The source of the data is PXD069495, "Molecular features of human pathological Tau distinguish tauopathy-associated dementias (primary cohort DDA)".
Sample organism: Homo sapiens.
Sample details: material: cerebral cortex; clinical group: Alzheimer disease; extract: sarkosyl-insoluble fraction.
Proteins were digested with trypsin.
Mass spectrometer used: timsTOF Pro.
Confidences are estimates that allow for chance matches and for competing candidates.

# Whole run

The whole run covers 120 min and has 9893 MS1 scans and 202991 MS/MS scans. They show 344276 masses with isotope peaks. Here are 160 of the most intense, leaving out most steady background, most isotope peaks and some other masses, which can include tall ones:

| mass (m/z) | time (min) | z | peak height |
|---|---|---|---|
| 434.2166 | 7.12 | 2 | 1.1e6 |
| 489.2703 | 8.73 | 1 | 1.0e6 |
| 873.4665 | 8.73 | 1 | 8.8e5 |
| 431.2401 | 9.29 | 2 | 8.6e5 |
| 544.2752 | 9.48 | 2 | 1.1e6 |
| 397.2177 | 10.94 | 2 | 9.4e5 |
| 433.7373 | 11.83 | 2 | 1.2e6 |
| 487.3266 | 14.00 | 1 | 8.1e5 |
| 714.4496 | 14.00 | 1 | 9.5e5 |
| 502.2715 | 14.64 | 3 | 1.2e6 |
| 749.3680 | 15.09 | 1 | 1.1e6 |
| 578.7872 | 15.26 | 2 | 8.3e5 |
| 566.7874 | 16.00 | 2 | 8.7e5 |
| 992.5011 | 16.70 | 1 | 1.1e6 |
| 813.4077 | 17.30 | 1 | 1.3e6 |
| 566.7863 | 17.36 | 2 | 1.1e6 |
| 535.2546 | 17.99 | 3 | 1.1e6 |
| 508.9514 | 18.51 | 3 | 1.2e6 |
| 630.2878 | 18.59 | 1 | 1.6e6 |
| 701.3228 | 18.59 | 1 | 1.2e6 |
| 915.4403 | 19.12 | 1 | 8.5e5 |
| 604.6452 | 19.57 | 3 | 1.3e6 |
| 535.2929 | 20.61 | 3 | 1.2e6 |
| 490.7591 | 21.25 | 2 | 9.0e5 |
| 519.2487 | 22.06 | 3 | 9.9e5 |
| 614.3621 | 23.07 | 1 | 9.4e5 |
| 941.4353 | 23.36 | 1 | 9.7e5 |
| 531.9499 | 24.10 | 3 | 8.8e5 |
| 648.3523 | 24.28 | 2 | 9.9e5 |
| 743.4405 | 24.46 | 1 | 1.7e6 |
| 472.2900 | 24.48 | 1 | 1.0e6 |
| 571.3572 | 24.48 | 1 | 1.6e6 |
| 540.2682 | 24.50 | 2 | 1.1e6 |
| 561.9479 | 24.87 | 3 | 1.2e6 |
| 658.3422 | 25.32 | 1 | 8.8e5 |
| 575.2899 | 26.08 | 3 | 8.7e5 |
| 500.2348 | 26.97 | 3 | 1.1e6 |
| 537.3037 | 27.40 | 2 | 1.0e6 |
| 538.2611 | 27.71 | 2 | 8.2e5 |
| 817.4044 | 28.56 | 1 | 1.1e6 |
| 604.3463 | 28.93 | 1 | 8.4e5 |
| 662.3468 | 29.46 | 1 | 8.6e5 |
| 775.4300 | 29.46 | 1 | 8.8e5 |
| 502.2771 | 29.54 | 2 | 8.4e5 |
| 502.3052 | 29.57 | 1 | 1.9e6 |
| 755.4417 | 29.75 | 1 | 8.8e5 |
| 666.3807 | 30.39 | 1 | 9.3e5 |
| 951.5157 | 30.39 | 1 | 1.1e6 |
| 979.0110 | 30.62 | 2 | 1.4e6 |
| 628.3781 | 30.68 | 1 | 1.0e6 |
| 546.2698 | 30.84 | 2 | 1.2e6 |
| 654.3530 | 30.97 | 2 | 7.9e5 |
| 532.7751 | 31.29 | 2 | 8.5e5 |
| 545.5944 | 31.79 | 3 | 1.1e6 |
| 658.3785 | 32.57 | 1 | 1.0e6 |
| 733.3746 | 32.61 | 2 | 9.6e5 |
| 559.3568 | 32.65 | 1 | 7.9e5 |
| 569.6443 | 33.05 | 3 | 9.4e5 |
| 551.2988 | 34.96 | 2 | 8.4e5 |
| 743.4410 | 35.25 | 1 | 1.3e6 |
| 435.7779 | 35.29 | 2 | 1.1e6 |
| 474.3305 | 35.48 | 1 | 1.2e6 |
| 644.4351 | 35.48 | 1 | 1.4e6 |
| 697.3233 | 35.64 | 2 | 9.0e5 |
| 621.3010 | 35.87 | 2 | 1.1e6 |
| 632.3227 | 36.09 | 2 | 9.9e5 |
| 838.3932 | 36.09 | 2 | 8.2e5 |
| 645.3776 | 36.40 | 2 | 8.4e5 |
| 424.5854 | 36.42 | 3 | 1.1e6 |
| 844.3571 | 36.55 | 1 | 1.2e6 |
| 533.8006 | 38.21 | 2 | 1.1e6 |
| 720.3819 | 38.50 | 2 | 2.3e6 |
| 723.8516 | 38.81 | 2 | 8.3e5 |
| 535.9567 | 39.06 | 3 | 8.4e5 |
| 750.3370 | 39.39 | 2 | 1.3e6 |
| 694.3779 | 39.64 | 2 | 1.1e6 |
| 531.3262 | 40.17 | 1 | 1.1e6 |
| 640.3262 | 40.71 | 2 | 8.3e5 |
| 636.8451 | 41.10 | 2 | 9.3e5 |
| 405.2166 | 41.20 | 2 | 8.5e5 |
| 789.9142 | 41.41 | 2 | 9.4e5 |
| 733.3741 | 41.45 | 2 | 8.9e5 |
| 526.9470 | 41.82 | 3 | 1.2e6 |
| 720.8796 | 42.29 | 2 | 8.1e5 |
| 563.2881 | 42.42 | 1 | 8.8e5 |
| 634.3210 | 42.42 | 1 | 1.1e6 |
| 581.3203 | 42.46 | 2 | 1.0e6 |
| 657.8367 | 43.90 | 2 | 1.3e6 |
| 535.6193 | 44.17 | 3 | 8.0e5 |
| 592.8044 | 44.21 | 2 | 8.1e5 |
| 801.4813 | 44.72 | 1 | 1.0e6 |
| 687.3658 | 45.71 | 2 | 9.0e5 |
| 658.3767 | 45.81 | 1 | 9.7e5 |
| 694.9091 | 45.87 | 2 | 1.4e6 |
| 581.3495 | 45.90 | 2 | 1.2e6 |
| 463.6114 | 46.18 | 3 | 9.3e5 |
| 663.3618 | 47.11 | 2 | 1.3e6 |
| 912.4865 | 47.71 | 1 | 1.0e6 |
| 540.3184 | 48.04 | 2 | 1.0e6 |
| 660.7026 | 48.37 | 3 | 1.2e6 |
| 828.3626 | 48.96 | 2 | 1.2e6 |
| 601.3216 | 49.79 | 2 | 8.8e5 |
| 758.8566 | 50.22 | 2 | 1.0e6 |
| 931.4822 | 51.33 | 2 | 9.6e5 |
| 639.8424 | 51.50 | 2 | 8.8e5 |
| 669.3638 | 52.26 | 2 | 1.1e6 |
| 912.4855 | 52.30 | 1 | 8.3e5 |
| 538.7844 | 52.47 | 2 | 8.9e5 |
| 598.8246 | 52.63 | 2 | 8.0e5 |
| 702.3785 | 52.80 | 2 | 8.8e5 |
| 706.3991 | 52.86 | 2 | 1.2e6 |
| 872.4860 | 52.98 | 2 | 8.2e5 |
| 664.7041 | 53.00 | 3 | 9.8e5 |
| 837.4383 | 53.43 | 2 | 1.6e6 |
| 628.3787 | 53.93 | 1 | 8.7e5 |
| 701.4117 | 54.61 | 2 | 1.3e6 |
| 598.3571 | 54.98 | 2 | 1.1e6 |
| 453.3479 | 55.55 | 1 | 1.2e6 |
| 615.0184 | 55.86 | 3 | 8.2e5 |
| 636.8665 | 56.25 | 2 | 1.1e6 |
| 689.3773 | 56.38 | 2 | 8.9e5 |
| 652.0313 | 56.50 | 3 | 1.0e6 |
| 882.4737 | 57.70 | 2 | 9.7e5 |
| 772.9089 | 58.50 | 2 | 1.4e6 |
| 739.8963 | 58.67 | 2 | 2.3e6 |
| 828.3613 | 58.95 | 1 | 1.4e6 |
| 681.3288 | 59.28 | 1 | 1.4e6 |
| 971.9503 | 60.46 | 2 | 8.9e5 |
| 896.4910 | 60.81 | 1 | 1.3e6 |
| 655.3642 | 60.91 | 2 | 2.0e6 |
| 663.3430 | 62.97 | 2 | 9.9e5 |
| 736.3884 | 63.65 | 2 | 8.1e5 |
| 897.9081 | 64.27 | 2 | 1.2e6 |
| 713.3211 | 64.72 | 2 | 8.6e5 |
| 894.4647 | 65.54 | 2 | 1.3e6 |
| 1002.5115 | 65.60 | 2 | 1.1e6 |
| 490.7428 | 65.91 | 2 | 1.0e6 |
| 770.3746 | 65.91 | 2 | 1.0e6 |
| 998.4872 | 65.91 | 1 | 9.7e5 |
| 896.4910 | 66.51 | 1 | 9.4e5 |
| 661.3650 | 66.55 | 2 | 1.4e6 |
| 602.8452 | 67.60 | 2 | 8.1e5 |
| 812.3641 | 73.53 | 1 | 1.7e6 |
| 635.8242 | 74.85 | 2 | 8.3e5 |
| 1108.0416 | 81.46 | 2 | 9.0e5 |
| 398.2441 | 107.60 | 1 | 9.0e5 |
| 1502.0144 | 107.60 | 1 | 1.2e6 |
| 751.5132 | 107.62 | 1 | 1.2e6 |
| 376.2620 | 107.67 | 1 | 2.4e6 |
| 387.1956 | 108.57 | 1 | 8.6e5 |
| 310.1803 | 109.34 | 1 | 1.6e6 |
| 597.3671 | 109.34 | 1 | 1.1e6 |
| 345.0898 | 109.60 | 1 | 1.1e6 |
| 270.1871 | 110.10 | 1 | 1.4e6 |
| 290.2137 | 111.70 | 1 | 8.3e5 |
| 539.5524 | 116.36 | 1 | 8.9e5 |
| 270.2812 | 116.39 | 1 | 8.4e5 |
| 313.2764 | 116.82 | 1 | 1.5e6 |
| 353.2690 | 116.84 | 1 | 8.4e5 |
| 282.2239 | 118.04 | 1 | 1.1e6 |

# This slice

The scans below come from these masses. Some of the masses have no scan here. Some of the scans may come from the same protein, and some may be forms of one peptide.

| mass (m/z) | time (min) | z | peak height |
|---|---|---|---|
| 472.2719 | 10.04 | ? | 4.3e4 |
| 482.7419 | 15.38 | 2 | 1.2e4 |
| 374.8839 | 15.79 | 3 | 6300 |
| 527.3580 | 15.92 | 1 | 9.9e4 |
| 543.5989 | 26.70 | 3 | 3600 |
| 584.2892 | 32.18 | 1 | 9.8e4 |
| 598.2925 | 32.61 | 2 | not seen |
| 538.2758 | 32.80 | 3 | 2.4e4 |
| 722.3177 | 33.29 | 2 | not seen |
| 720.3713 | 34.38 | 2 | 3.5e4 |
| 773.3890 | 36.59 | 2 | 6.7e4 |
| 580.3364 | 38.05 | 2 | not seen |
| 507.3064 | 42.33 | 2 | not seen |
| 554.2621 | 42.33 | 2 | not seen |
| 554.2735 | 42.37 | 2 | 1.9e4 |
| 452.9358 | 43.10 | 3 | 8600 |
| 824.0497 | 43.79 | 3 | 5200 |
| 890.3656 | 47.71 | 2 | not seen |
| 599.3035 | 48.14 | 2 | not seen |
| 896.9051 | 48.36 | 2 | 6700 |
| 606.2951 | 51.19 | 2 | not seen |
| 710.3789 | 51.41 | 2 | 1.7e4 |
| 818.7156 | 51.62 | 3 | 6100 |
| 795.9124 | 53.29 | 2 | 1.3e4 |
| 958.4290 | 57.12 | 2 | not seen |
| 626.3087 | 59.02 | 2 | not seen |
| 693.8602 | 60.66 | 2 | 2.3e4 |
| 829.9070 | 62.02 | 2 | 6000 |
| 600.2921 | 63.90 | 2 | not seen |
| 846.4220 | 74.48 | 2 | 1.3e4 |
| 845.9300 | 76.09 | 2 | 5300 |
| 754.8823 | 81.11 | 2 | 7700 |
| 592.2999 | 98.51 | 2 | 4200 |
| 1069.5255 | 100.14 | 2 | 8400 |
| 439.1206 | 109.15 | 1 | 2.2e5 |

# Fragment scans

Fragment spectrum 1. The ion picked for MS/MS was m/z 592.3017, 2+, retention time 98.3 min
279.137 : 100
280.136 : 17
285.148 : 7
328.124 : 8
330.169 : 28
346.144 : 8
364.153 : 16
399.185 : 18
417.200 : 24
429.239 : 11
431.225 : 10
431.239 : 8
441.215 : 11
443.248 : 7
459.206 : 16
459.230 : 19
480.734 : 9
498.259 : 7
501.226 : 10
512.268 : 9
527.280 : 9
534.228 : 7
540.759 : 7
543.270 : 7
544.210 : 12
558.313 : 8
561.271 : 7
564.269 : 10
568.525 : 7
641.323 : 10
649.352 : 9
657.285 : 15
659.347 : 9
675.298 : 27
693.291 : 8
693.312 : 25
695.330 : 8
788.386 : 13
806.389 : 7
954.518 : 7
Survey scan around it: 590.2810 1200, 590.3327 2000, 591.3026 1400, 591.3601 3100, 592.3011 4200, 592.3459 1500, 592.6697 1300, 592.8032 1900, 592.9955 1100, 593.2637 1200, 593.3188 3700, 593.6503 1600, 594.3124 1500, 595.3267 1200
Identified fragments:
y2	279.137
b6-18	675.298
b6	693.312
SITD internal	417.200
b4-18	459.230
b3	364.153
b7-18	788.386
b3-18	346.144
b7	806.389
ITDL internal	443.248
Call: EFSITDLVPY, probability 80%
Protein: Heat shock 70 kDa protein 4L (HSPA4L, O95757), if the peptide is right

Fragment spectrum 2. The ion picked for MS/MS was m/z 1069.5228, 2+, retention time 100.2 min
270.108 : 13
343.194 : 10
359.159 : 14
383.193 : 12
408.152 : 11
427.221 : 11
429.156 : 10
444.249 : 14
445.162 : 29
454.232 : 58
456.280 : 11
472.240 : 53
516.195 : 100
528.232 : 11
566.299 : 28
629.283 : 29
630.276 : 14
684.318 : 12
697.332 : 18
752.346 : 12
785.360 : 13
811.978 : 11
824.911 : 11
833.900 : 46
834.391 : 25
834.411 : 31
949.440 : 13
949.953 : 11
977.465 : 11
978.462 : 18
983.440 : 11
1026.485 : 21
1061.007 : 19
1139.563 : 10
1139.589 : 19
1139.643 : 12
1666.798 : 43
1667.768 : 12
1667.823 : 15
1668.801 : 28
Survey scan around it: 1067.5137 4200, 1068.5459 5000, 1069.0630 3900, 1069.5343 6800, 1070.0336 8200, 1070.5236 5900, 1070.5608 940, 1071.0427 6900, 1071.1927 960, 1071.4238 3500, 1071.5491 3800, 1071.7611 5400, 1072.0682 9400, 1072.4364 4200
Identified fragments:
b5-18	454.232
b5	472.240
y15^2	833.900
y15	1666.798
b16-18	1668.801
y5	566.299
y9	1026.485
y10	1139.589
prec-17^2	1061.007
y6	697.332
b8	785.360
b7	684.318
y15-18^2	824.911
y18^2	977.465
PDTDV internal	528.232
b4	343.194
Call: AIGTEPDTDVLSEIMNSFAK, probability 90%
Protein: Ran-binding protein 6 (RANBP6, O60518)

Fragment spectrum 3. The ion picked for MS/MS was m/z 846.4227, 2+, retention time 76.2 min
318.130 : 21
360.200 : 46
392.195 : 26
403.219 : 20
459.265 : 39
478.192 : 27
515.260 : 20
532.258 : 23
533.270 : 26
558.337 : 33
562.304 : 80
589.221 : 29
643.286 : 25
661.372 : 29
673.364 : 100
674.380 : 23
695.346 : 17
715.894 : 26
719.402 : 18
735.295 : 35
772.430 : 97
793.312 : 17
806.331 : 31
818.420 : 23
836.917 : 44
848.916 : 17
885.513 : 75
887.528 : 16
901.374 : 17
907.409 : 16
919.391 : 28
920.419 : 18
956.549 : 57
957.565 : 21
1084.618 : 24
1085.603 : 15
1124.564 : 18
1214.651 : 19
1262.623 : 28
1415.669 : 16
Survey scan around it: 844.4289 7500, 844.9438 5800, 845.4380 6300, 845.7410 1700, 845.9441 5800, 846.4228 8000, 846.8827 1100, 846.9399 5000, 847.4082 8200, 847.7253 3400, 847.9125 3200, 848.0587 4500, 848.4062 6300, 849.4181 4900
Identified fragments:
y6	673.364
y7	772.430
y8	885.513
y9	956.549
y3	360.200
prec-18^2	836.917
y4	459.265
b7	735.295
y5	558.337
b8	806.331
b6-18	589.221
b5	478.192
y10	1084.618
Call: GFGTDEQAIVDVVANR with an M+1 precursor, probability 90%
Protein: Annexin A7 (ANXA7, P20073)

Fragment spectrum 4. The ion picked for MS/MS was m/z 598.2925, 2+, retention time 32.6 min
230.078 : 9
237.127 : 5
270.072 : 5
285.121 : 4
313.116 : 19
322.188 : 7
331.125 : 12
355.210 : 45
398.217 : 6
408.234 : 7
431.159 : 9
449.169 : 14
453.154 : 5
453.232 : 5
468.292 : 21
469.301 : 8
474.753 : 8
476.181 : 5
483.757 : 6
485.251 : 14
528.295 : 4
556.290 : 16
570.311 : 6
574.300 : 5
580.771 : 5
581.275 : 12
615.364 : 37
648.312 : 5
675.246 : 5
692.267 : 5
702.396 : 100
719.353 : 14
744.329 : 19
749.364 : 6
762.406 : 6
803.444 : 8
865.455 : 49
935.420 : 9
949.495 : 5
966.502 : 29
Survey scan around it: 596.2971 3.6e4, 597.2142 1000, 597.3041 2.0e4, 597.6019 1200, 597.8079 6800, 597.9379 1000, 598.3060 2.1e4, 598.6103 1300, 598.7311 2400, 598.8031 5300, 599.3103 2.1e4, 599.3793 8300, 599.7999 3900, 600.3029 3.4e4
Identified fragments:
y6	702.396
y7	865.455
y3	355.210
y5	615.364
y8	966.502
y4	468.292
b3-18	313.116
SFIH internal	485.251
b3	331.125
b2	230.078
y8-18^2	474.753
IHA internal	322.188
FIH internal	398.217
y8^2	483.757
b4-18	476.181
Call: DNTYSFIHAK, probability 99%
Protein: SEC14-like protein 2 (SEC14L2, O76054)

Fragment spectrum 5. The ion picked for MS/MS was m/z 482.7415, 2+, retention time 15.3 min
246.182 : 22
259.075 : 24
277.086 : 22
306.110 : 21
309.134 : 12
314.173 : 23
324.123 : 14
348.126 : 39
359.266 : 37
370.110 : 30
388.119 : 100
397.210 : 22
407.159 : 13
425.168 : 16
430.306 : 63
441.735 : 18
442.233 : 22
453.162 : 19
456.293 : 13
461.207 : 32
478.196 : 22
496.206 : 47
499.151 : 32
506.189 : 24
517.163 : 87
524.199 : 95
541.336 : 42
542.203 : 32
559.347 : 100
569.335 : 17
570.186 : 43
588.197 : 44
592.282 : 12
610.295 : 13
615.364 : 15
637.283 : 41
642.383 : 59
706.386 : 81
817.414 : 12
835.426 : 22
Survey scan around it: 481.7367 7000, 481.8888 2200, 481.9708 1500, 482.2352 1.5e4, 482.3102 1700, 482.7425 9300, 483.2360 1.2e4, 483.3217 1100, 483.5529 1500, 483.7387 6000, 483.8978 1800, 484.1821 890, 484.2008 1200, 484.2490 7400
Identified fragments:
y5	559.347
b3-18	388.119
b5-18	588.197
y5-18	541.336
y3	359.266
b2-18	259.075
AEL internal	314.173
b2	277.086
y2	246.182
Call: M(ox)EEAELVK, probability 80% / EM(ox)EAELVK, probability 20%
Protein: Palmdelphin (PALMD, Q9NP74), if the peptide is right

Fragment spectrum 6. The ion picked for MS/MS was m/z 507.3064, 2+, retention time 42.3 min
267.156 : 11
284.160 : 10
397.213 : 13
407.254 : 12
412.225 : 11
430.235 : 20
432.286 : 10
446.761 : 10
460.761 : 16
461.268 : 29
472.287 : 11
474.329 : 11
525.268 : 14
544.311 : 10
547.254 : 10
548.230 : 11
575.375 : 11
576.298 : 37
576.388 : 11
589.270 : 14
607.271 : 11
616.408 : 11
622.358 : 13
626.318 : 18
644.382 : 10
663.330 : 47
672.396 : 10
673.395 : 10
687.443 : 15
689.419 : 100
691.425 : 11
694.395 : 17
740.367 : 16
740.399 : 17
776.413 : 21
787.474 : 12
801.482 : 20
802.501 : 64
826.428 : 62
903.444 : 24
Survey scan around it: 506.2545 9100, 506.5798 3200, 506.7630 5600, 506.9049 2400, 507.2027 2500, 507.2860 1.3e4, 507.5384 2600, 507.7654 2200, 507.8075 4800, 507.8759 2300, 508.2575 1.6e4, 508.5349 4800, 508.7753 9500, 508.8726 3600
Identified fragments:
y6	689.419
y7	802.501
y5	575.375
y4	474.329
y6-17	672.396
Call: NPINTTLLK, probability 99%
Protein: Protein NDRG3 (NDRG3, Q9UGV2)

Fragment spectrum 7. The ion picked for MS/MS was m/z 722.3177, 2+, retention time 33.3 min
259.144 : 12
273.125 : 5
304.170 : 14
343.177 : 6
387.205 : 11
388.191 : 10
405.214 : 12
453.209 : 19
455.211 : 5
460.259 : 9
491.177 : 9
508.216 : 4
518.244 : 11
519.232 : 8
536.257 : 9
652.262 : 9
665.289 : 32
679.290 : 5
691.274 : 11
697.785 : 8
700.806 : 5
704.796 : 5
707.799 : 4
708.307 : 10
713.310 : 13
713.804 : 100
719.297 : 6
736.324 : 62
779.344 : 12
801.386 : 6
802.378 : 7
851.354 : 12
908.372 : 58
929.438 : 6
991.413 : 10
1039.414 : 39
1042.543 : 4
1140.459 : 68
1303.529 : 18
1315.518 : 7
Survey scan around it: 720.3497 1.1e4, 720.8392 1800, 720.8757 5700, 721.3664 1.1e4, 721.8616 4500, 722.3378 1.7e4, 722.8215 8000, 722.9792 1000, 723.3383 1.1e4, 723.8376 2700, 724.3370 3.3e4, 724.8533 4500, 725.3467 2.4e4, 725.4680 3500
Identified fragments: none made
Call: no peptide assigned

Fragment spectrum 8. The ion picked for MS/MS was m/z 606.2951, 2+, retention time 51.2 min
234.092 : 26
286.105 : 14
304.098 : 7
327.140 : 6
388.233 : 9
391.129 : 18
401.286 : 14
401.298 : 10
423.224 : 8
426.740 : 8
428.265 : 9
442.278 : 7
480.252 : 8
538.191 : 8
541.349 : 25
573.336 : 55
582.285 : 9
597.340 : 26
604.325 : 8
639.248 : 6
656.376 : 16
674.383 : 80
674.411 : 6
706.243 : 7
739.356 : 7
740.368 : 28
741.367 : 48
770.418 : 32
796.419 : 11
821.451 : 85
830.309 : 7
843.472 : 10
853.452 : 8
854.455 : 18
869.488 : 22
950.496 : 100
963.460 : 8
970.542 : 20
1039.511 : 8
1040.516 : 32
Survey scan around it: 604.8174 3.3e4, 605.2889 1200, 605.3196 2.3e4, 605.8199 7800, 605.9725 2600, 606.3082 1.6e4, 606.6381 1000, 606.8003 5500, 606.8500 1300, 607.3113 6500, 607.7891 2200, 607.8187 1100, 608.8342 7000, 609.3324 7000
Identified fragments:
y8	950.496
y7	821.451
y6	674.383
y5	573.336
a2	234.092
b3	391.129
y6-18	656.376
y3	401.286
b4	538.191
C(pam)E internal	304.098
b5	639.248
Call: SC(pam)EFTGDILR, probability 99%
Protein: V-type proton ATPase subunit B, brain isoform (ATP6V1B2, P21281)

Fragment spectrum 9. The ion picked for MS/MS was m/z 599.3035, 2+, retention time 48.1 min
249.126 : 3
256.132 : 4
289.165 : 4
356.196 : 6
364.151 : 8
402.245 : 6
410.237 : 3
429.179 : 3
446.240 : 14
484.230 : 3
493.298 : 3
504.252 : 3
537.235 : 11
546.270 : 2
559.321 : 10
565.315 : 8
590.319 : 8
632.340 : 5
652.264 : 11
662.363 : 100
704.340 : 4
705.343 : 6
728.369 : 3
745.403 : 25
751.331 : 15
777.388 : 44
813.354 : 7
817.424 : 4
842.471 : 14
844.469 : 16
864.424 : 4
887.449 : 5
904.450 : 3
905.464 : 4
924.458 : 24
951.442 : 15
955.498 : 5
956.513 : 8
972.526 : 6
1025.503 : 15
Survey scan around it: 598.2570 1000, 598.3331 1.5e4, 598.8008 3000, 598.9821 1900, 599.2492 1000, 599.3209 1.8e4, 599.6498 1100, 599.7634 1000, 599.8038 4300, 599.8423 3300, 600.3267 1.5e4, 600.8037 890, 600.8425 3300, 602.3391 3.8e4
Identified fragments:
y6	662.363
y7	777.388
y8	924.458
y9	1025.503
TFD internal	364.151
y5	565.315
y4	402.245
b3-18	256.132
y3	289.165
y9-18^2	504.252
TF internal	249.126
Call: ATTFDPYLGGR, probability 99%
Protein: Heat shock 70 kDa protein 4L (HSPA4L, O95757)

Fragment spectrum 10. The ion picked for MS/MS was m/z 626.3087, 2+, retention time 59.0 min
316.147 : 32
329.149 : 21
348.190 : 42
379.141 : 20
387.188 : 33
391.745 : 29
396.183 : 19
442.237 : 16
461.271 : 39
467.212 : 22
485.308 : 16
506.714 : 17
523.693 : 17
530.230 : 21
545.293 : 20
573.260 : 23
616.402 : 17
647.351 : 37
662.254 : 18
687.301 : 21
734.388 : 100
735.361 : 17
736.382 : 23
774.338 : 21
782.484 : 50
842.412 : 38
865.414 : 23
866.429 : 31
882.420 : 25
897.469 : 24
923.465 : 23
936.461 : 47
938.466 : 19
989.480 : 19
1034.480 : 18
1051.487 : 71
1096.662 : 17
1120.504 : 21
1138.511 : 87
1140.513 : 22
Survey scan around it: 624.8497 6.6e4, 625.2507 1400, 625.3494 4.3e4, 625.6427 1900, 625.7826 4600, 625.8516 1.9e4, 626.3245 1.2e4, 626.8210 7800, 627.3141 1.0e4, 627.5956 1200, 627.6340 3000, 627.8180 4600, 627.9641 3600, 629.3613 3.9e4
Identified fragments:
y6	734.388
y10	1138.511
y9	1051.487
y8	936.461
y3	348.190
y4	461.271
y5	647.351
b4	387.188
b3	316.147
y7	865.414
y10-18	1120.504
y9-17	1034.480
Call: ISDAMSWLNSK, probability 99%
Protein: Heat shock 70 kDa protein 4L (HSPA4L, O95757)

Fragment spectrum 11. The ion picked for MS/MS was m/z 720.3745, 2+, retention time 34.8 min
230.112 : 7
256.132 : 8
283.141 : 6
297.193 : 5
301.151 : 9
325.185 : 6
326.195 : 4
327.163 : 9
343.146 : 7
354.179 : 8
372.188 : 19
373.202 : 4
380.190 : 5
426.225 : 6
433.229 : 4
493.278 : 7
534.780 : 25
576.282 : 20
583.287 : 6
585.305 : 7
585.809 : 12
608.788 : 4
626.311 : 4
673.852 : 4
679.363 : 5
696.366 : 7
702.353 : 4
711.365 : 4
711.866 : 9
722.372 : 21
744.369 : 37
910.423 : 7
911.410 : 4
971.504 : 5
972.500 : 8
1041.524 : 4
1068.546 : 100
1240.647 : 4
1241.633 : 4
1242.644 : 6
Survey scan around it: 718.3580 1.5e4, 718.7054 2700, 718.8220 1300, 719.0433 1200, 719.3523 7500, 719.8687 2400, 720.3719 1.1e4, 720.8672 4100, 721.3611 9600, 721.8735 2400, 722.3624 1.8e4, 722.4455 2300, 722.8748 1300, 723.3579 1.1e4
Identified fragments:
y11	1068.546
y7	744.369
y11^2	534.780
y5	576.282
b5	372.188
prec-17^2	711.866
b5-18	354.179
APC(pam) internal	343.146
y12^2	585.305
PGGLPA internal	493.278
b9	696.366
b8	583.287
PGGL internal	325.185
y10	971.504
prec-18^2	711.365
y13	1240.647
Call: GAAATPGGLPAPC(pam)ASK, probability 90%
Protein: Copine-7 (CPNE7, Q9UBL6)

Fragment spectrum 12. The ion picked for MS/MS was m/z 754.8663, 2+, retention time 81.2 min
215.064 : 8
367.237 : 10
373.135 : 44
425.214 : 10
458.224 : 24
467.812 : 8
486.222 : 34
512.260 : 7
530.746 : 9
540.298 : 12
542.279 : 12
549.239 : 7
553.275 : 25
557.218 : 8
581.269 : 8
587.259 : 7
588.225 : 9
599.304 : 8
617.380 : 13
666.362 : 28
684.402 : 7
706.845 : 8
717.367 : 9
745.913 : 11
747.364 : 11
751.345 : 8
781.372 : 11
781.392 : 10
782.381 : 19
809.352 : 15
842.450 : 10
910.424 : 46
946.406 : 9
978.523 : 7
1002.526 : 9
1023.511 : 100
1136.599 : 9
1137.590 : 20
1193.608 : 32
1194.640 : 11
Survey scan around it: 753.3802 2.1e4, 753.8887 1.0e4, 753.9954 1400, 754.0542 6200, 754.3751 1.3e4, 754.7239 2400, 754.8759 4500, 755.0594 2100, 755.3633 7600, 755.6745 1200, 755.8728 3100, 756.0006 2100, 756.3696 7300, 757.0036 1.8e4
Identified fragments:
y8	1023.511
y7	910.424
b4	373.135
b5	486.222
y10	1193.608
y5	666.362
y4	553.275
a5	458.224
y6	781.392
y3	425.214
y9	1136.599
b6	599.304
y8^2	512.260
Call: DAEGILEDLQSYR, probability 99%
Protein: CYFIP-related Rac1 interactor B (CYRIB, Q9NUQ9)

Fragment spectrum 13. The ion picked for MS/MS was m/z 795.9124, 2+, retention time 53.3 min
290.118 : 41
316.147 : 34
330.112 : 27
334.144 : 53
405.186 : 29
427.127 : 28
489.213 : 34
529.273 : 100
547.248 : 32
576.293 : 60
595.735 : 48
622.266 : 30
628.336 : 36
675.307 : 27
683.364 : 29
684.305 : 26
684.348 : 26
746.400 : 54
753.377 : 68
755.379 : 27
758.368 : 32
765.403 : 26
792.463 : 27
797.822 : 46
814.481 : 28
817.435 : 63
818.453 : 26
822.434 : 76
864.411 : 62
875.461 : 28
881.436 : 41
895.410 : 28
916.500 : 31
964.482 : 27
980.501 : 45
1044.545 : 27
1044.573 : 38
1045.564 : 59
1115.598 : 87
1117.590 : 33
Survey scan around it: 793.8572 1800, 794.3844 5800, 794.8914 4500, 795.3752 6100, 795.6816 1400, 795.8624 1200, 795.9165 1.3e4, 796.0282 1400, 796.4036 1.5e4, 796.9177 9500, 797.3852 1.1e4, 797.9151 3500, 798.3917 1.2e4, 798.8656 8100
Identified fragments:
y10	1115.598
y7	817.435
y4	576.293
y6	746.400
b3	334.144
M(ox)AA internal	290.118
y9	1044.573
b6	547.248
y8	916.500
b4	405.186
b7	675.307
Call: SVM(ox)AAAQVAGLNC(pam)LR, probability 99%
Protein: Heat shock 70 kDa protein 4L (HSPA4L, O95757)

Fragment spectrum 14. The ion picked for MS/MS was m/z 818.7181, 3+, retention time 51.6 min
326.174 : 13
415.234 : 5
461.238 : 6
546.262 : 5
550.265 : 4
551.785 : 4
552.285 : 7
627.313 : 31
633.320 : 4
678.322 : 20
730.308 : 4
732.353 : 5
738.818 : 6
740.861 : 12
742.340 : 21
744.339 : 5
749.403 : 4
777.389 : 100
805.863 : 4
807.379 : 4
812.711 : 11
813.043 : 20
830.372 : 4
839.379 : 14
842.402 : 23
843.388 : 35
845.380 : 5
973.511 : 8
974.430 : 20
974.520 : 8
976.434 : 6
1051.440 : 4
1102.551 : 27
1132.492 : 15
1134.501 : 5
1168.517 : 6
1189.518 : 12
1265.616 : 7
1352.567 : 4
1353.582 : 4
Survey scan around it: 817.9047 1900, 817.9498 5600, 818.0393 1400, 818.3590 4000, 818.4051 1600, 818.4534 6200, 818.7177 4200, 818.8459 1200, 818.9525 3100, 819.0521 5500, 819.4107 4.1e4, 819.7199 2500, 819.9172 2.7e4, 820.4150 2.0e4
Identified fragments:
b7	777.389
y8	843.388
y6	627.313
b10	1102.551
y7	742.340
prec-17^3	813.043
b6	678.322
y9	974.430
y11	1132.492
y16^2	839.379
PVE internal	326.174
b14^2	740.861
y12	1189.518
prec-18^3	812.711
b9 isotope	974.520
b9	973.511
b11	1265.616
PVEYG internal	546.262
y4	415.234
b14-17^2	732.353
b11^2	633.320
y13 isotope	1353.582
y16-18^2	830.372
y13	1352.567
b10^2	551.785
b5	550.265
Call: HISPDQVPVEYGGTMTDPDGNPK, probability 99%
Protein: SEC14-like protein 2 (SEC14L2, O76054)

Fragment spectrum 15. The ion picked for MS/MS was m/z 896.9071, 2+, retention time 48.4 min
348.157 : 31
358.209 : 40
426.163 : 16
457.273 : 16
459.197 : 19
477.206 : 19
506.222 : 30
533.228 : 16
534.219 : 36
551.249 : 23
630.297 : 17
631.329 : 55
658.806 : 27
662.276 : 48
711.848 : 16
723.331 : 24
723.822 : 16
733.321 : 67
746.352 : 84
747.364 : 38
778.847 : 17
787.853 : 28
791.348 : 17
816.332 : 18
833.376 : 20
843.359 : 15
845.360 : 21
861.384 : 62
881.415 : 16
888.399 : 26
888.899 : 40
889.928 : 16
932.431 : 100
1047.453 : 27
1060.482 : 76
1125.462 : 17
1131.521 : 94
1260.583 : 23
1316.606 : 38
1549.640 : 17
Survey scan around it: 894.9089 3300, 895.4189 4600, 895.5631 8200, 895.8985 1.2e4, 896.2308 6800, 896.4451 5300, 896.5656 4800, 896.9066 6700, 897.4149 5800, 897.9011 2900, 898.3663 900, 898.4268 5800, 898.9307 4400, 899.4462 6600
Identified fragments:
y7	932.431
y9	1131.521
y6	746.352
y8	1060.482
b7	733.321
b8	861.384
y5	631.329
b6	662.276
prec-17^2 isotope	888.899
y3	358.209
y11	1316.606
b5	534.219
b3	348.157
a5	506.222
y13^2	787.853
y11^2	658.806
b9	1047.453
prec-17^2	888.399
y12^2	723.331
a8	833.376
b4	477.206
y13-18^2	778.847
y10^2	630.297
b13	1549.640
y4	457.273
b8-18	843.359
Call: AFEEGQAQWDC(pam)VNPK, probability 99%
Protein: Copine-7 (CPNE7, Q9UBL6)

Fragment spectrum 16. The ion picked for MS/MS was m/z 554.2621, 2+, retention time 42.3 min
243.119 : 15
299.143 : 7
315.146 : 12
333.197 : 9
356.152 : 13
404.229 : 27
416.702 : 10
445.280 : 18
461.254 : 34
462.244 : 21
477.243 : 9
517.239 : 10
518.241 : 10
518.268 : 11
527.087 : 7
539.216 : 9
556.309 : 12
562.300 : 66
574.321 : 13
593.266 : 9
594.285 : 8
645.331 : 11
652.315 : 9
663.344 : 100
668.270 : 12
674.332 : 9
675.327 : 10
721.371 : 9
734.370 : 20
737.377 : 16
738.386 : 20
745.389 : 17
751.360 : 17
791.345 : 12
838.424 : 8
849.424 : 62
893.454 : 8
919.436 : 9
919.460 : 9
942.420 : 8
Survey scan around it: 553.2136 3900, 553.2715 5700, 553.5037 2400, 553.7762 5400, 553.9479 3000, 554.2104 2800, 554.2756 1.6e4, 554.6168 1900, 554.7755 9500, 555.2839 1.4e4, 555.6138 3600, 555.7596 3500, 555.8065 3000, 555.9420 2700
Identified fragments:
y6	663.344
y5	562.300
y7	849.424
y4	461.254
y3	404.229
GAW internal	315.146
y6-18	645.331
y7-17^2	416.702
y2	333.197
Call: EEWTTGAWK, probability 99%
Protein: Secretory carrier-associated membrane protein 5 (SCAMP5, Q8TAC9)

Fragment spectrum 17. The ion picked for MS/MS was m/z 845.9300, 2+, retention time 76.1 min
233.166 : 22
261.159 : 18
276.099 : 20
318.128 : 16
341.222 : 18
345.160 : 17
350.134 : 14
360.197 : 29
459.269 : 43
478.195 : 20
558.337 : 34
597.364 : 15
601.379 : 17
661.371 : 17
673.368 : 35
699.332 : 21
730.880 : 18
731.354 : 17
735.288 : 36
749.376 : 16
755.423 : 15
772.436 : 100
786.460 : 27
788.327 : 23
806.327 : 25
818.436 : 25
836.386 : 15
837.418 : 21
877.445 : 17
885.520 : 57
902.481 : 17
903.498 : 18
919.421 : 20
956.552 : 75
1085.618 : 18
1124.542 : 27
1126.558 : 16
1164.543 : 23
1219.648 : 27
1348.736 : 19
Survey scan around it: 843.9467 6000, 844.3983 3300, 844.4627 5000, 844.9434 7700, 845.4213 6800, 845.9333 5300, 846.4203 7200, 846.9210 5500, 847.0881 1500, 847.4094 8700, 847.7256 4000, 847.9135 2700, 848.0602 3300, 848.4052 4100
Identified fragments:
y7	772.436
y9	956.552
y8	885.520
y4	459.269
b7	735.288
y6	673.368
y5	558.337
y3	360.197
b8	806.327
b8-18	788.327
prec-17^2	837.418
b9	919.421
b5	478.195
b4-18	345.160
Call: GFGTDEQAIVDVVANR, probability 99%
Protein: Annexin A7 (ANXA7, P20073)

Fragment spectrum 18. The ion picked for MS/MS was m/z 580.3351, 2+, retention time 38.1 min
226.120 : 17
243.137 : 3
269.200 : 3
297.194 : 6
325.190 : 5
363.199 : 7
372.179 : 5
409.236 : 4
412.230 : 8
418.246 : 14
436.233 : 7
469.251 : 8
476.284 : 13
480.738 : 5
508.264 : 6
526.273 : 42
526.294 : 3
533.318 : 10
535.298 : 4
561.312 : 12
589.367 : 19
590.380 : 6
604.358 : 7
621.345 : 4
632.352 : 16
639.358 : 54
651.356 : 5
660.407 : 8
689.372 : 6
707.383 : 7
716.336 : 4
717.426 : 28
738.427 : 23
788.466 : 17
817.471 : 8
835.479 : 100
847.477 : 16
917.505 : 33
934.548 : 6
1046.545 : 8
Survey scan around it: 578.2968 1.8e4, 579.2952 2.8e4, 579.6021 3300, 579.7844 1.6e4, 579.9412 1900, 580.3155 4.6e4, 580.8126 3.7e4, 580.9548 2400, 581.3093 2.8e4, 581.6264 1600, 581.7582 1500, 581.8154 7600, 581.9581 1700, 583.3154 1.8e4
Identified fragments:
y7	835.479
y6	738.427
b2	226.120
y7^2	418.246
y8	934.548
a3	297.194
b3	325.190
Call: QPVPFGLVRF, probability 40%
Protein: NADPH:adrenodoxin oxidoreductase, mitochondrial (FDXR, P22570), if the peptide is right

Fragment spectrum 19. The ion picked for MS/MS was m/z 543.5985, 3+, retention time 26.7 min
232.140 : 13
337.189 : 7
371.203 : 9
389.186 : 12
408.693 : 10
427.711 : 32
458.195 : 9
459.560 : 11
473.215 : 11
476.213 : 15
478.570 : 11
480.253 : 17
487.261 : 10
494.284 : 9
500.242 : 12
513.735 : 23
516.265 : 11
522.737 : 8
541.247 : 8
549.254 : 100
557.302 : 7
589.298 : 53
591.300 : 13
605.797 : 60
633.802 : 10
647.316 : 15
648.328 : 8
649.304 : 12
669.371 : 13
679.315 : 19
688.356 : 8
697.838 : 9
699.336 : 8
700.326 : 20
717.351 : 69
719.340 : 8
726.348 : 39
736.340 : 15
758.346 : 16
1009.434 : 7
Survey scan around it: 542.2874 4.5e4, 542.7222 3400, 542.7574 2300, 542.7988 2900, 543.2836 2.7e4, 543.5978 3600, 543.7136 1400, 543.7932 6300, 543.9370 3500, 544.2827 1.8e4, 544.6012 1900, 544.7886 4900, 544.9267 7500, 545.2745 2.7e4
Identified fragments:
y10^2	549.254
y11^2	605.797
y14-64^2	726.348
y7^2	427.711
y9^2	513.735
y12^2	679.315
y14^2	758.346
y6-17	736.340
y12-64^2	647.316
y4-18	591.300
y5-17	649.304
M(ox)IAG internal	389.186
y3	494.284
y5-18	648.328
y9-17	1009.434
Call: LGTM(ox)IAGDTSGDYRR, probability 99%
Protein: Annexin A7 (ANXA7, P20073)

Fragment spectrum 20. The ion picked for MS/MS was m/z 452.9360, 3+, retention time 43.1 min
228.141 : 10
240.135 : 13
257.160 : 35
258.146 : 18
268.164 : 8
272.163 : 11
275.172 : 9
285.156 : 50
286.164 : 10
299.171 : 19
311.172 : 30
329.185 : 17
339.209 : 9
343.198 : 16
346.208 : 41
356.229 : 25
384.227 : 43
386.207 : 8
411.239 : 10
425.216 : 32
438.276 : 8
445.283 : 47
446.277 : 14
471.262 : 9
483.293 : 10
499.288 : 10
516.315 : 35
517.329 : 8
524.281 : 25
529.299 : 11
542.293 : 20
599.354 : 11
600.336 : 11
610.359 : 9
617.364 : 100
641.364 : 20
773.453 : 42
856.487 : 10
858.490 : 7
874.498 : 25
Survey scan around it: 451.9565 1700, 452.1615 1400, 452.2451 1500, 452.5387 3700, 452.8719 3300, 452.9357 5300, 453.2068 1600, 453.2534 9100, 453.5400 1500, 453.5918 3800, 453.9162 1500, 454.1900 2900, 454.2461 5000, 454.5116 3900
Identified fragments: none made
Call: unassigned

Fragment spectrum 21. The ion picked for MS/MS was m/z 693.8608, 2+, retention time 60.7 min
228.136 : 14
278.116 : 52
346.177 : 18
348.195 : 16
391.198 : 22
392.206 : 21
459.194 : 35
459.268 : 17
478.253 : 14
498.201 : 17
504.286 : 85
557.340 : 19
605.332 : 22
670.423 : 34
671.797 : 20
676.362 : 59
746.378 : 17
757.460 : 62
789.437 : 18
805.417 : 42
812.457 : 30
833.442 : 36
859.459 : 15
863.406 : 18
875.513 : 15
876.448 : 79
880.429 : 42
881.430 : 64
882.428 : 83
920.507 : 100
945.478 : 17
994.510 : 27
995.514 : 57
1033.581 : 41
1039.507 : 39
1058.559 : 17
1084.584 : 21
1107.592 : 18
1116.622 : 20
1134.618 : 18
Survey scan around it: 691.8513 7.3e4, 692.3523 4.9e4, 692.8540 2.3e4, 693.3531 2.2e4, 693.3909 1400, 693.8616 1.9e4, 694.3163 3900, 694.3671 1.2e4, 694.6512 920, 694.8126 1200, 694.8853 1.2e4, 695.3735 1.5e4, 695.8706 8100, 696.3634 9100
Identified fragments:
y4	504.286
y8	876.448
y6	676.362
y7	805.417
y9	1039.507
y5	605.332
b3	348.195
Call: SLFYAEATPM(ox)LK, probability 80% / SLFYAEATP(ox)MLK, probability 15%
Protein: CYFIP-related Rac1 interactor B (CYRIB, Q9NUQ9) (or a close relative)

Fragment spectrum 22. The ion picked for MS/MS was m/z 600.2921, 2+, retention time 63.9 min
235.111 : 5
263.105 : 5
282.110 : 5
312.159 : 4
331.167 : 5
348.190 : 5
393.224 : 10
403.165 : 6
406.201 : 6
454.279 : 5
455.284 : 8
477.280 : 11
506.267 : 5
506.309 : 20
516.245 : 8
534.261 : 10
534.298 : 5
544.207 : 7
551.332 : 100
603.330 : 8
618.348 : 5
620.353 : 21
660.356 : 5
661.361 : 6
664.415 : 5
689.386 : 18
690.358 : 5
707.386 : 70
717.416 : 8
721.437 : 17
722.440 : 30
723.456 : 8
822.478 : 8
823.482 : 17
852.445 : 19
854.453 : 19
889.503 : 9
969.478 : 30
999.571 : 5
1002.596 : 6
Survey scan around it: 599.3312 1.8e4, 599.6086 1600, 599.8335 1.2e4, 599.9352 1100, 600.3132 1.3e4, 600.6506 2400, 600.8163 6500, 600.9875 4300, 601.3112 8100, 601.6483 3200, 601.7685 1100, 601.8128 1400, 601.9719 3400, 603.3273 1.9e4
Identified fragments:
y6	707.386
y8	969.478
y5	620.353
y4	506.309
y7	854.453
y3	393.224
y5-17	603.330
y6-17	690.358
Call: ETDFSNLFAR, probability 99%
Protein: Glutamate decarboxylase 1 (GAD1, Q99259)

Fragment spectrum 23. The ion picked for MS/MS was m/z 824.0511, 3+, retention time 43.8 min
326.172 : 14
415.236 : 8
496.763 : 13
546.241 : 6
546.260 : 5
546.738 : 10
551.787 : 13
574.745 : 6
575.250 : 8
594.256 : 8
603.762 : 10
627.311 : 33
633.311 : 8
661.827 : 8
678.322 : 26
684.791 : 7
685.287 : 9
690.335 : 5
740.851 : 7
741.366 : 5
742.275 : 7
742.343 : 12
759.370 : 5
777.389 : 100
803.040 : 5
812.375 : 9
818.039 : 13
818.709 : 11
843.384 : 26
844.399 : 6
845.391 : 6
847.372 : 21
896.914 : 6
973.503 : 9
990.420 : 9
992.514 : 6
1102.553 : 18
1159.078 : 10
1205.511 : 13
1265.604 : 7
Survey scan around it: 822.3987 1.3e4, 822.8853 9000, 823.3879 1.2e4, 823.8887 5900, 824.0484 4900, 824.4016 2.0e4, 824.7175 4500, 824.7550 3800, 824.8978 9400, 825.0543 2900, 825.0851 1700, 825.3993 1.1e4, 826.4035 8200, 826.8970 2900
Relative to scan 14, the neutral mass is about 16.00 Da heavier. Recurring here: that scan's b10^2, b11, b11^2, b14^2, y4, y6, y7 and y8. Shifted by that mass, divided by the ion's charge: scan 14's y9 to 990.420, y12 to 1205.511, y16^2 to 847.372.
Identified fragments:
b7	777.389
y6	627.311
y8	843.384
b6	678.322
y16^2	847.372
b10	1102.553
PVE internal	326.172
y12	1205.511
prec-18^3	818.039
b10^2	551.787
y7	742.343
b9	973.503
y13^2 isotope	685.287
y9	990.420
y12-18^2	594.256
b11^2	633.311
y4	415.236
b12^2	661.827
y11^2 isotope	575.250
y13^2	684.791
b14^2	740.851
b11	1265.604
y11^2	574.745
y10^2	546.241
y17^2	896.914
b7-18	759.370
b13^2	690.335
PVEYG internal	546.260
Call: HISPDQVPVEYGGTM(ox)TDPDGNPK, probability 99%
Protein: SEC14-like protein 2 (SEC14L2, O76054)

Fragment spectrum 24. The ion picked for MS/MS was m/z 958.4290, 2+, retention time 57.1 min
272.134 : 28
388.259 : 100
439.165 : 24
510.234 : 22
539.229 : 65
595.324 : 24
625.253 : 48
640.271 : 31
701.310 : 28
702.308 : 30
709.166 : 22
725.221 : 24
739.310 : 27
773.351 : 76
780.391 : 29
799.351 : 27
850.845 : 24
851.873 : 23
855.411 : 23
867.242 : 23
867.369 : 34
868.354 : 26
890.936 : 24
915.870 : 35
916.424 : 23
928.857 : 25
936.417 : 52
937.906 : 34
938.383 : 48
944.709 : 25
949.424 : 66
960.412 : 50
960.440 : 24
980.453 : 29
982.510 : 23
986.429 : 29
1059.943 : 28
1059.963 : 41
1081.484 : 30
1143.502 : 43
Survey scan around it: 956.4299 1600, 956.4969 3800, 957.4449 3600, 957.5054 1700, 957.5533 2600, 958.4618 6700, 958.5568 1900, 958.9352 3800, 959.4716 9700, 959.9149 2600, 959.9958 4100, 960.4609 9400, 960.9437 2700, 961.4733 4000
Identified fragments:
y4	388.259
y7	773.351
prec-18^2	949.424
y8	936.417
b6	625.253
b10	1143.502
b8	867.369
y6	702.308
b9	980.453
b7	739.310
b4	439.165
Call: DHADVSNQLYAC(triox)YAIGK, probability 70%
Protein: V-type proton ATPase subunit B, brain isoform (ATP6V1B2, P21281), if the peptide is right

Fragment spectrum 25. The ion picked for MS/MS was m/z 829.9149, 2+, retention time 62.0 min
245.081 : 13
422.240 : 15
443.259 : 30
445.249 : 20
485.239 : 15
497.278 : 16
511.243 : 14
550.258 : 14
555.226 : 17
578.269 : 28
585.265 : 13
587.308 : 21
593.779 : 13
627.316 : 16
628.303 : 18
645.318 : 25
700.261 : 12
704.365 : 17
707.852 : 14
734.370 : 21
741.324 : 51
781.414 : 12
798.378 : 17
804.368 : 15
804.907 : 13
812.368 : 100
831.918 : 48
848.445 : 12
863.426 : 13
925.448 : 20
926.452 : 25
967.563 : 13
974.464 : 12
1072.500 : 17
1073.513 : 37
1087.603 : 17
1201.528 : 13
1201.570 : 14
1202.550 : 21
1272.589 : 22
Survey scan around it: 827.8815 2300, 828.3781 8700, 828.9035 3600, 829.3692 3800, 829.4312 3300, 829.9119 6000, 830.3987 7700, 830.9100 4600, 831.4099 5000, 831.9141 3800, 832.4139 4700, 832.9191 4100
Identified fragments:
y6	812.368
y5	741.324
y4	578.269
y10	1272.589
b7	734.370
b6	587.308
y7	925.448
y8	1072.500
y9	1201.570
Call: ALTTAEFLAYQC(pam)EK, probability 99%
Protein: V-type proton ATPase subunit B, brain isoform (ATP6V1B2, P21281) (or a close relative)

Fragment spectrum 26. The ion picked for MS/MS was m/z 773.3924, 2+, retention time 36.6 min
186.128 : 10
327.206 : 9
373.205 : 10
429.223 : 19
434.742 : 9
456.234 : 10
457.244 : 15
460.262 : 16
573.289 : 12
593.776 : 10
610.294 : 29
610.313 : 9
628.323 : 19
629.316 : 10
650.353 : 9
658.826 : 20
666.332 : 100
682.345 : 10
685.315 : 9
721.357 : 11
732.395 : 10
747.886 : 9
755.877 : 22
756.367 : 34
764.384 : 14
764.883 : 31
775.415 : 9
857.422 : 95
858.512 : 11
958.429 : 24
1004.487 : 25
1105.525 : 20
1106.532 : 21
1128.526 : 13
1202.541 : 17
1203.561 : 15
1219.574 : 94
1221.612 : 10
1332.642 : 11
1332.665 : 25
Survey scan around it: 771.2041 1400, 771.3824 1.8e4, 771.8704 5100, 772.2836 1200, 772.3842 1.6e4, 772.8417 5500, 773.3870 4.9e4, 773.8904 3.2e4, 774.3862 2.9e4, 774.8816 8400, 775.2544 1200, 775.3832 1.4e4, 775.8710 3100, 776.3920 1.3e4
Identified fragments:
y8	857.422
y11	1219.574
y7	756.367
prec-17^2	764.883
y11^2	610.294
y12	1332.665
y9	1004.487
y10 isotope	1106.532
y10	1105.525
y6	628.323
y8^2	429.223
y11-17	1202.541
prec-18^2	764.384
y4	456.234
y6-18	610.313
b3	327.206
Call: NVINTFTQTAHSGR, probability 99%
Protein: NADPH:adrenodoxin oxidoreductase, mitochondrial (FDXR, P22570)

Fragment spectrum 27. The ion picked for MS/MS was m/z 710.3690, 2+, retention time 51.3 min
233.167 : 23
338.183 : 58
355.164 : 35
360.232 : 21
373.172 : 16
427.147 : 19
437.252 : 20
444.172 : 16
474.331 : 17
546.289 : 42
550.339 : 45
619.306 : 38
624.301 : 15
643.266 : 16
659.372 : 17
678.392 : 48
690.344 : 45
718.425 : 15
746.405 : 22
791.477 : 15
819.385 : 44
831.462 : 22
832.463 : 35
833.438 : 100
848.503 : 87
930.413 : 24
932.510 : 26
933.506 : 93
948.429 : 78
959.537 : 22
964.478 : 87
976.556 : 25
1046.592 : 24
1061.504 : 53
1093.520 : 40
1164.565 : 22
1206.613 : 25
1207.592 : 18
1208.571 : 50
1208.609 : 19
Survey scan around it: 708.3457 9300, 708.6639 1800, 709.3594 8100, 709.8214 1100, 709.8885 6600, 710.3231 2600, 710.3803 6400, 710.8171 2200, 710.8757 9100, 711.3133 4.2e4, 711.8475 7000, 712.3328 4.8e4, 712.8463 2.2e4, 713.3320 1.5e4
Identified fragments:
y7	848.503
y2	338.183
y5	678.392
y4	550.339
y9^2	546.289
y10	1206.613
y8	976.556
y8-17	959.537
y3	437.252
b4-17	427.147
b4	444.172
y6	791.477
Call: VNDDQGLQLVYR, probability 99%
Protein: Copine-7 (CPNE7, Q9UBL6)
Probably mixed in: GDVTITNDGATILK/2 at m/z 709.38, with b4 373.172, y4 474.331, y8 831.462, y9 932.510

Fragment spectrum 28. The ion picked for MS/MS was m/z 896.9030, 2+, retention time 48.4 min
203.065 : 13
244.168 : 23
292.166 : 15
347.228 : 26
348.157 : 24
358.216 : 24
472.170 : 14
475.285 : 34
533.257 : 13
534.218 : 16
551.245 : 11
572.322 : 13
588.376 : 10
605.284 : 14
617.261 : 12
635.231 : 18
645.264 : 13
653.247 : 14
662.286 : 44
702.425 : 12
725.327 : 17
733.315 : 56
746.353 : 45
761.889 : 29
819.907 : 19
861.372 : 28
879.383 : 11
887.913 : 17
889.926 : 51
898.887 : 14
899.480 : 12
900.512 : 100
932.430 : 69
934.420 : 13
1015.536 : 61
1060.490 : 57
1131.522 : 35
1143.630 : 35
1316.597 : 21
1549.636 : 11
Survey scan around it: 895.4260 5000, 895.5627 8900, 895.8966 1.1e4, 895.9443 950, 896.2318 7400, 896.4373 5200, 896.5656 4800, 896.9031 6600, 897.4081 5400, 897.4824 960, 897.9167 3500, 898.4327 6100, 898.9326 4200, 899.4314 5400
The same precursor as scan 15 and at about the same time. The peaks in common include scan 15's b7, b8, b13, y6, y7, y8, y9 and y11.
Identified fragments:
y7	932.430
y8	1060.490
b7	733.315
y6	746.353
b6	662.286
y9	1131.522
b8	861.372
b3	348.157
y2	244.168
y11	1316.597
prec-18^2	887.913
b5	534.218
b6-17	645.264
b13	1549.636
Call: AFEEGQAQWDC(pam)VNPK, probability 99%
Protein: Copine-7 (CPNE7, Q9UBL6)

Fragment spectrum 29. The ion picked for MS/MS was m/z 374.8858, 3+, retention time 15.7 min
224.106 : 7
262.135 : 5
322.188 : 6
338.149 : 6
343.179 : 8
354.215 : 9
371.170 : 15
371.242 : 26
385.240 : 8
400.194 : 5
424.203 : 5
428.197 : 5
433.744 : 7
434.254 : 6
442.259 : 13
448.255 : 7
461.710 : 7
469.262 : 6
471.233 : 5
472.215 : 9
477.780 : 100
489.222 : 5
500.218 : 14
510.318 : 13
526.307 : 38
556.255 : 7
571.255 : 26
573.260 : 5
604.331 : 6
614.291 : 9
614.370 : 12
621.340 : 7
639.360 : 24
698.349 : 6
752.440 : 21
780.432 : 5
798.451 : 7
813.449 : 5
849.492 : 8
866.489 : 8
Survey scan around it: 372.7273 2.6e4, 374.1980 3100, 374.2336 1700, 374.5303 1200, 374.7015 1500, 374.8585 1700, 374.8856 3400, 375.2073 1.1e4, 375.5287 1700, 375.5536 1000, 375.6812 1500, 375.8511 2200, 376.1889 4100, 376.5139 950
Identified fragments:
y8^2	477.780
y9^2	526.307
y3	371.242
y5-17	639.360
y6-17	752.440
y7^2	442.259
y4-17	510.318
y3-17	354.215
y6^2	385.240
y7-17	866.489
y7-17^2	433.744
y8-17^2	469.262
Call: APANLERPVR, probability 99%
Protein: Abl interactor 2 (ABI2, Q9NYB9)

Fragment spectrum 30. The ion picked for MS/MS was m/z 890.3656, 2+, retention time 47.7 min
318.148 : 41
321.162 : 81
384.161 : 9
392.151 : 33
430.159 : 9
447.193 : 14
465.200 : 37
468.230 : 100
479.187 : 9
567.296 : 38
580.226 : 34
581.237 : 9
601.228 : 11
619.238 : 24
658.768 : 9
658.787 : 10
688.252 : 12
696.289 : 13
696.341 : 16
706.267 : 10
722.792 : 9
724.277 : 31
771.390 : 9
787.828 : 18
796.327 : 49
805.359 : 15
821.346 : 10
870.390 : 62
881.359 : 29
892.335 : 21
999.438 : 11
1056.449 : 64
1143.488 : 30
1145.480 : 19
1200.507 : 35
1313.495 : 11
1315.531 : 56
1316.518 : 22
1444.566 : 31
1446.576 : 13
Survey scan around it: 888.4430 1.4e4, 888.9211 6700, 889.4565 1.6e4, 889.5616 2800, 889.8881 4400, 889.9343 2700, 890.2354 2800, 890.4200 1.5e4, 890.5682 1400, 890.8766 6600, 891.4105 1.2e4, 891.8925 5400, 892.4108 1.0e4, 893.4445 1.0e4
Identified fragments:
y3	468.230
y2	321.162
y8	1056.449
y6	870.390
y11	1315.531
y13^2	796.327
b3-18	318.148
y4	567.296
b4	465.200
y10	1200.507
b5	580.226
b7	724.277
y12	1444.566
y9	1143.488
prec-18^2	881.359
b6-18	619.238
b9-18	892.335
y5	696.341
b4-18	447.193
a7	696.289
y7	999.438
b7-18	706.267
y12^2	722.792
Call: TSFEDGSGEC(pam)EVFC(pam)K, probability 99%
Protein: Heat shock 70 kDa protein 4L (HSPA4L, O95757)

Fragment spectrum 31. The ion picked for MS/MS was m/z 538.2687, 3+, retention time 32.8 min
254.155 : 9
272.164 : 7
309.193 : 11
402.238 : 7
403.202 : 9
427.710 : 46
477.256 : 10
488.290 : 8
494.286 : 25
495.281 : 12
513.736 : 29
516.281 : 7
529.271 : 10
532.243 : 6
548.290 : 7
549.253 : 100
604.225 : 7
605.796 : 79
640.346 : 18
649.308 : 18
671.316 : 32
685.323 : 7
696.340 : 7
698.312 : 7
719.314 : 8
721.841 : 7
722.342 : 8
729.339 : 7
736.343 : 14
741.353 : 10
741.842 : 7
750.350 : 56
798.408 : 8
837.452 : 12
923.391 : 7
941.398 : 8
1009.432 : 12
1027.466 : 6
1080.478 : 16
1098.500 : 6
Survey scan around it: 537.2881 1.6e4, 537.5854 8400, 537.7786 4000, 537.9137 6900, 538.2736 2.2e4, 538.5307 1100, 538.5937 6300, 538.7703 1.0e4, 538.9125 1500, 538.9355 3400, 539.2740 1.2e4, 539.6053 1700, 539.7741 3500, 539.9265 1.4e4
Compared with scan 19, this peptide measures about 15.99 Da lighter. Shared peaks include that scan's y3, y7^2, y9^2, y10^2 and y11^2. Shifted by that mass, divided by the ion's charge: that scan's y12^2 to 671.316, y14^2 to 750.350.
Identified fragments:
y10^2	549.253
y11^2	605.796
y14^2	750.350
y7^2	427.710
y12^2	671.316
y9^2	513.736
y3	494.286
y5-17	649.308
y10-17	1080.478
y6-17	736.343
y9-17	1009.432
y3-17	477.256
b4	403.202
y13^2 isotope	722.342
a5	488.290
y13^2	721.841
b3	272.164
b5	516.281
y14-17^2	741.842
Call: LGTMIAGDTSGDYRR, probability 99%
Protein: Annexin A7 (ANXA7, P20073)

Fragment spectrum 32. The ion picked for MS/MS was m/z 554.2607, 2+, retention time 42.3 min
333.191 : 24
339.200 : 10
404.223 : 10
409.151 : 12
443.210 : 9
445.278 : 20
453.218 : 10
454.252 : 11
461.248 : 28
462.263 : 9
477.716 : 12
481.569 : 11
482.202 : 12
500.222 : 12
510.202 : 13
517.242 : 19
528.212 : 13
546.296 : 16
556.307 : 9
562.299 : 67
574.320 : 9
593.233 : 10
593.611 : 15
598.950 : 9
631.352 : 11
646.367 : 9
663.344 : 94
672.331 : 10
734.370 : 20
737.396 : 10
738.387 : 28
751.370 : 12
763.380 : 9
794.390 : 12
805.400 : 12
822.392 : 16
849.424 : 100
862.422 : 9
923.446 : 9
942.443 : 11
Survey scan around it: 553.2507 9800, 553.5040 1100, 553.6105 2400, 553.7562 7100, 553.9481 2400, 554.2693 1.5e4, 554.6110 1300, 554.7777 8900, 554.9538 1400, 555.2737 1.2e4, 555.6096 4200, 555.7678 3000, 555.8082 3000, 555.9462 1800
Same precursor as scan 16 and at about the same time. Shared peaks include that scan's y2, y3, y4, y5, y6 and y7.
Identified fragments:
y7	849.424
y6	663.344
y5	562.299
y4	461.248
y2	333.191
b4-18	528.212
y3	404.223
Call: EEWTTGAWK, probability 99%
Protein: Secretory carrier-associated membrane protein 5 (SCAMP5, Q8TAC9)

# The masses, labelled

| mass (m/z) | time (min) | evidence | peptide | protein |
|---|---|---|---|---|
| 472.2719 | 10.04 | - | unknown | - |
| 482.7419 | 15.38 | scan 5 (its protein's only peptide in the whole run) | M(ox)EEAELVK (uncertain) | PALMD, if the peptide is right (rests on one peptide) |
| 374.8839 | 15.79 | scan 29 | APANLERPVR | ABI2 |
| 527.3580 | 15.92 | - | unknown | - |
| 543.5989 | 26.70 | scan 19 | LGTM(ox)IAGDTSGDYRR | ANXA7 |
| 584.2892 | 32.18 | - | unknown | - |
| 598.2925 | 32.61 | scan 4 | DNTYSFIHAK | SEC14L2 |
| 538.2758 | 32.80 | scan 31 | LGTMIAGDTSGDYRR | ANXA7 |
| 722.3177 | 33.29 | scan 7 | unknown | - |
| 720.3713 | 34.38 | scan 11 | GAAATPGGLPAPC(pam)ASK | CPNE7 |
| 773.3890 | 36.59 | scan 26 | NVINTFTQTAHSGR | FDXR |
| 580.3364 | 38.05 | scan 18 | QPVPFGLVRF (only a guess) | FDXR, if the peptide is right |
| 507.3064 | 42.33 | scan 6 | NPINTTLLK | NDRG3 |
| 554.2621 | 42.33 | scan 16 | EEWTTGAWK | SCAMP5 |
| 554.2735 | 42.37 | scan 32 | EEWTTGAWK | SCAMP5 |
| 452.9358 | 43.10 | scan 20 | unknown | - |
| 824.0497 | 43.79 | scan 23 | HISPDQVPVEYGGTM(ox)TDPDGNPK | SEC14L2 |
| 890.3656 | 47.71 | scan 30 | TSFEDGSGEC(pam)EVFC(pam)K | HSPA4L |
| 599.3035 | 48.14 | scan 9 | ATTFDPYLGGR | HSPA4L |
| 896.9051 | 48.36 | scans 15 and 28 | AFEEGQAQWDC(pam)VNPK | CPNE7 |
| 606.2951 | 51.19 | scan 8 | SC(pam)EFTGDILR | ATP6V1B2 |
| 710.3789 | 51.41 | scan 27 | VNDDQGLQLVYR | CPNE7 |
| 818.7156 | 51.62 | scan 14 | HISPDQVPVEYGGTMTDPDGNPK | SEC14L2 |
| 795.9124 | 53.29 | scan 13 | SVM(ox)AAAQVAGLNC(pam)LR | HSPA4L |
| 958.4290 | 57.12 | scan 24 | DHADVSNQLYAC(triox)YAIGK (uncertain) | ATP6V1B2, if the peptide is right |
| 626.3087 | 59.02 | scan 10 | ISDAMSWLNSK | HSPA4L |
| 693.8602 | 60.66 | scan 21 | SLFYAEATPM(ox)LK (site uncertain) | CYRIB (or a close relative) |
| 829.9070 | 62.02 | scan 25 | ALTTAEFLAYQC(pam)EK | ATP6V1B2 (or a close relative) |
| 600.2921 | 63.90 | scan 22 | ETDFSNLFAR | GAD1 |
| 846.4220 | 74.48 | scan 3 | GFGTDEQAIVDVVANR with an M+1 precursor | ANXA7 |
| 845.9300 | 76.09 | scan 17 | GFGTDEQAIVDVVANR | ANXA7 |
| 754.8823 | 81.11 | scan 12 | DAEGILEDLQSYR | CYRIB |
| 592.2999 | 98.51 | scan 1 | EFSITDLVPY (uncertain) | HSPA4L, if the peptide is right |
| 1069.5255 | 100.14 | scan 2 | AIGTEPDTDVLSEIMNSFAK | RANBP6 |
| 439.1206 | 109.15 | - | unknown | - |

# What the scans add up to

- Scans 3, 17, 19 and 31: 2 peptides of Annexin A7 (ANXA7, P20073). These scans cover residues 200-215 and 466-480 of its 488 residues.
- Scans 4, 14 and 23: 2 peptides of SEC14-like protein 2 (SEC14L2, O76054). These scans cover residues 231-253 and 366-375 of its 403 residues.
- Scans 8 and 25: 2 peptides of V-type proton ATPase subunit B, brain isoform (ATP6V1B2, P21281). These scans cover residues 111-120 and 278-291 of its 511 residues. 1 of the peptides could also come from a close relative. Scan 24 may belong here too.
- Scans 9, 10, 13 and 30: 4 peptides of Heat shock 70 kDa protein 4L (HSPA4L, O95757). These scans cover residues 155-169, 224-234, 408-422 and 741-751 of its 839 residues. Scan 1 may belong here too.
- Scans 11, 15, 27 and 28: 3 peptides of Copine-7 (CPNE7, Q9UBL6). These scans cover residues 8-23, 259-270 and 330-344 of its 633 residues.
- Scans 12 and 21: 2 peptides of CYFIP-related Rac1 interactor B (CYRIB, Q9NUQ9). These scans cover residues 45-57 and 188-199 of its 324 residues. 1 of the peptides could also come from a close relative.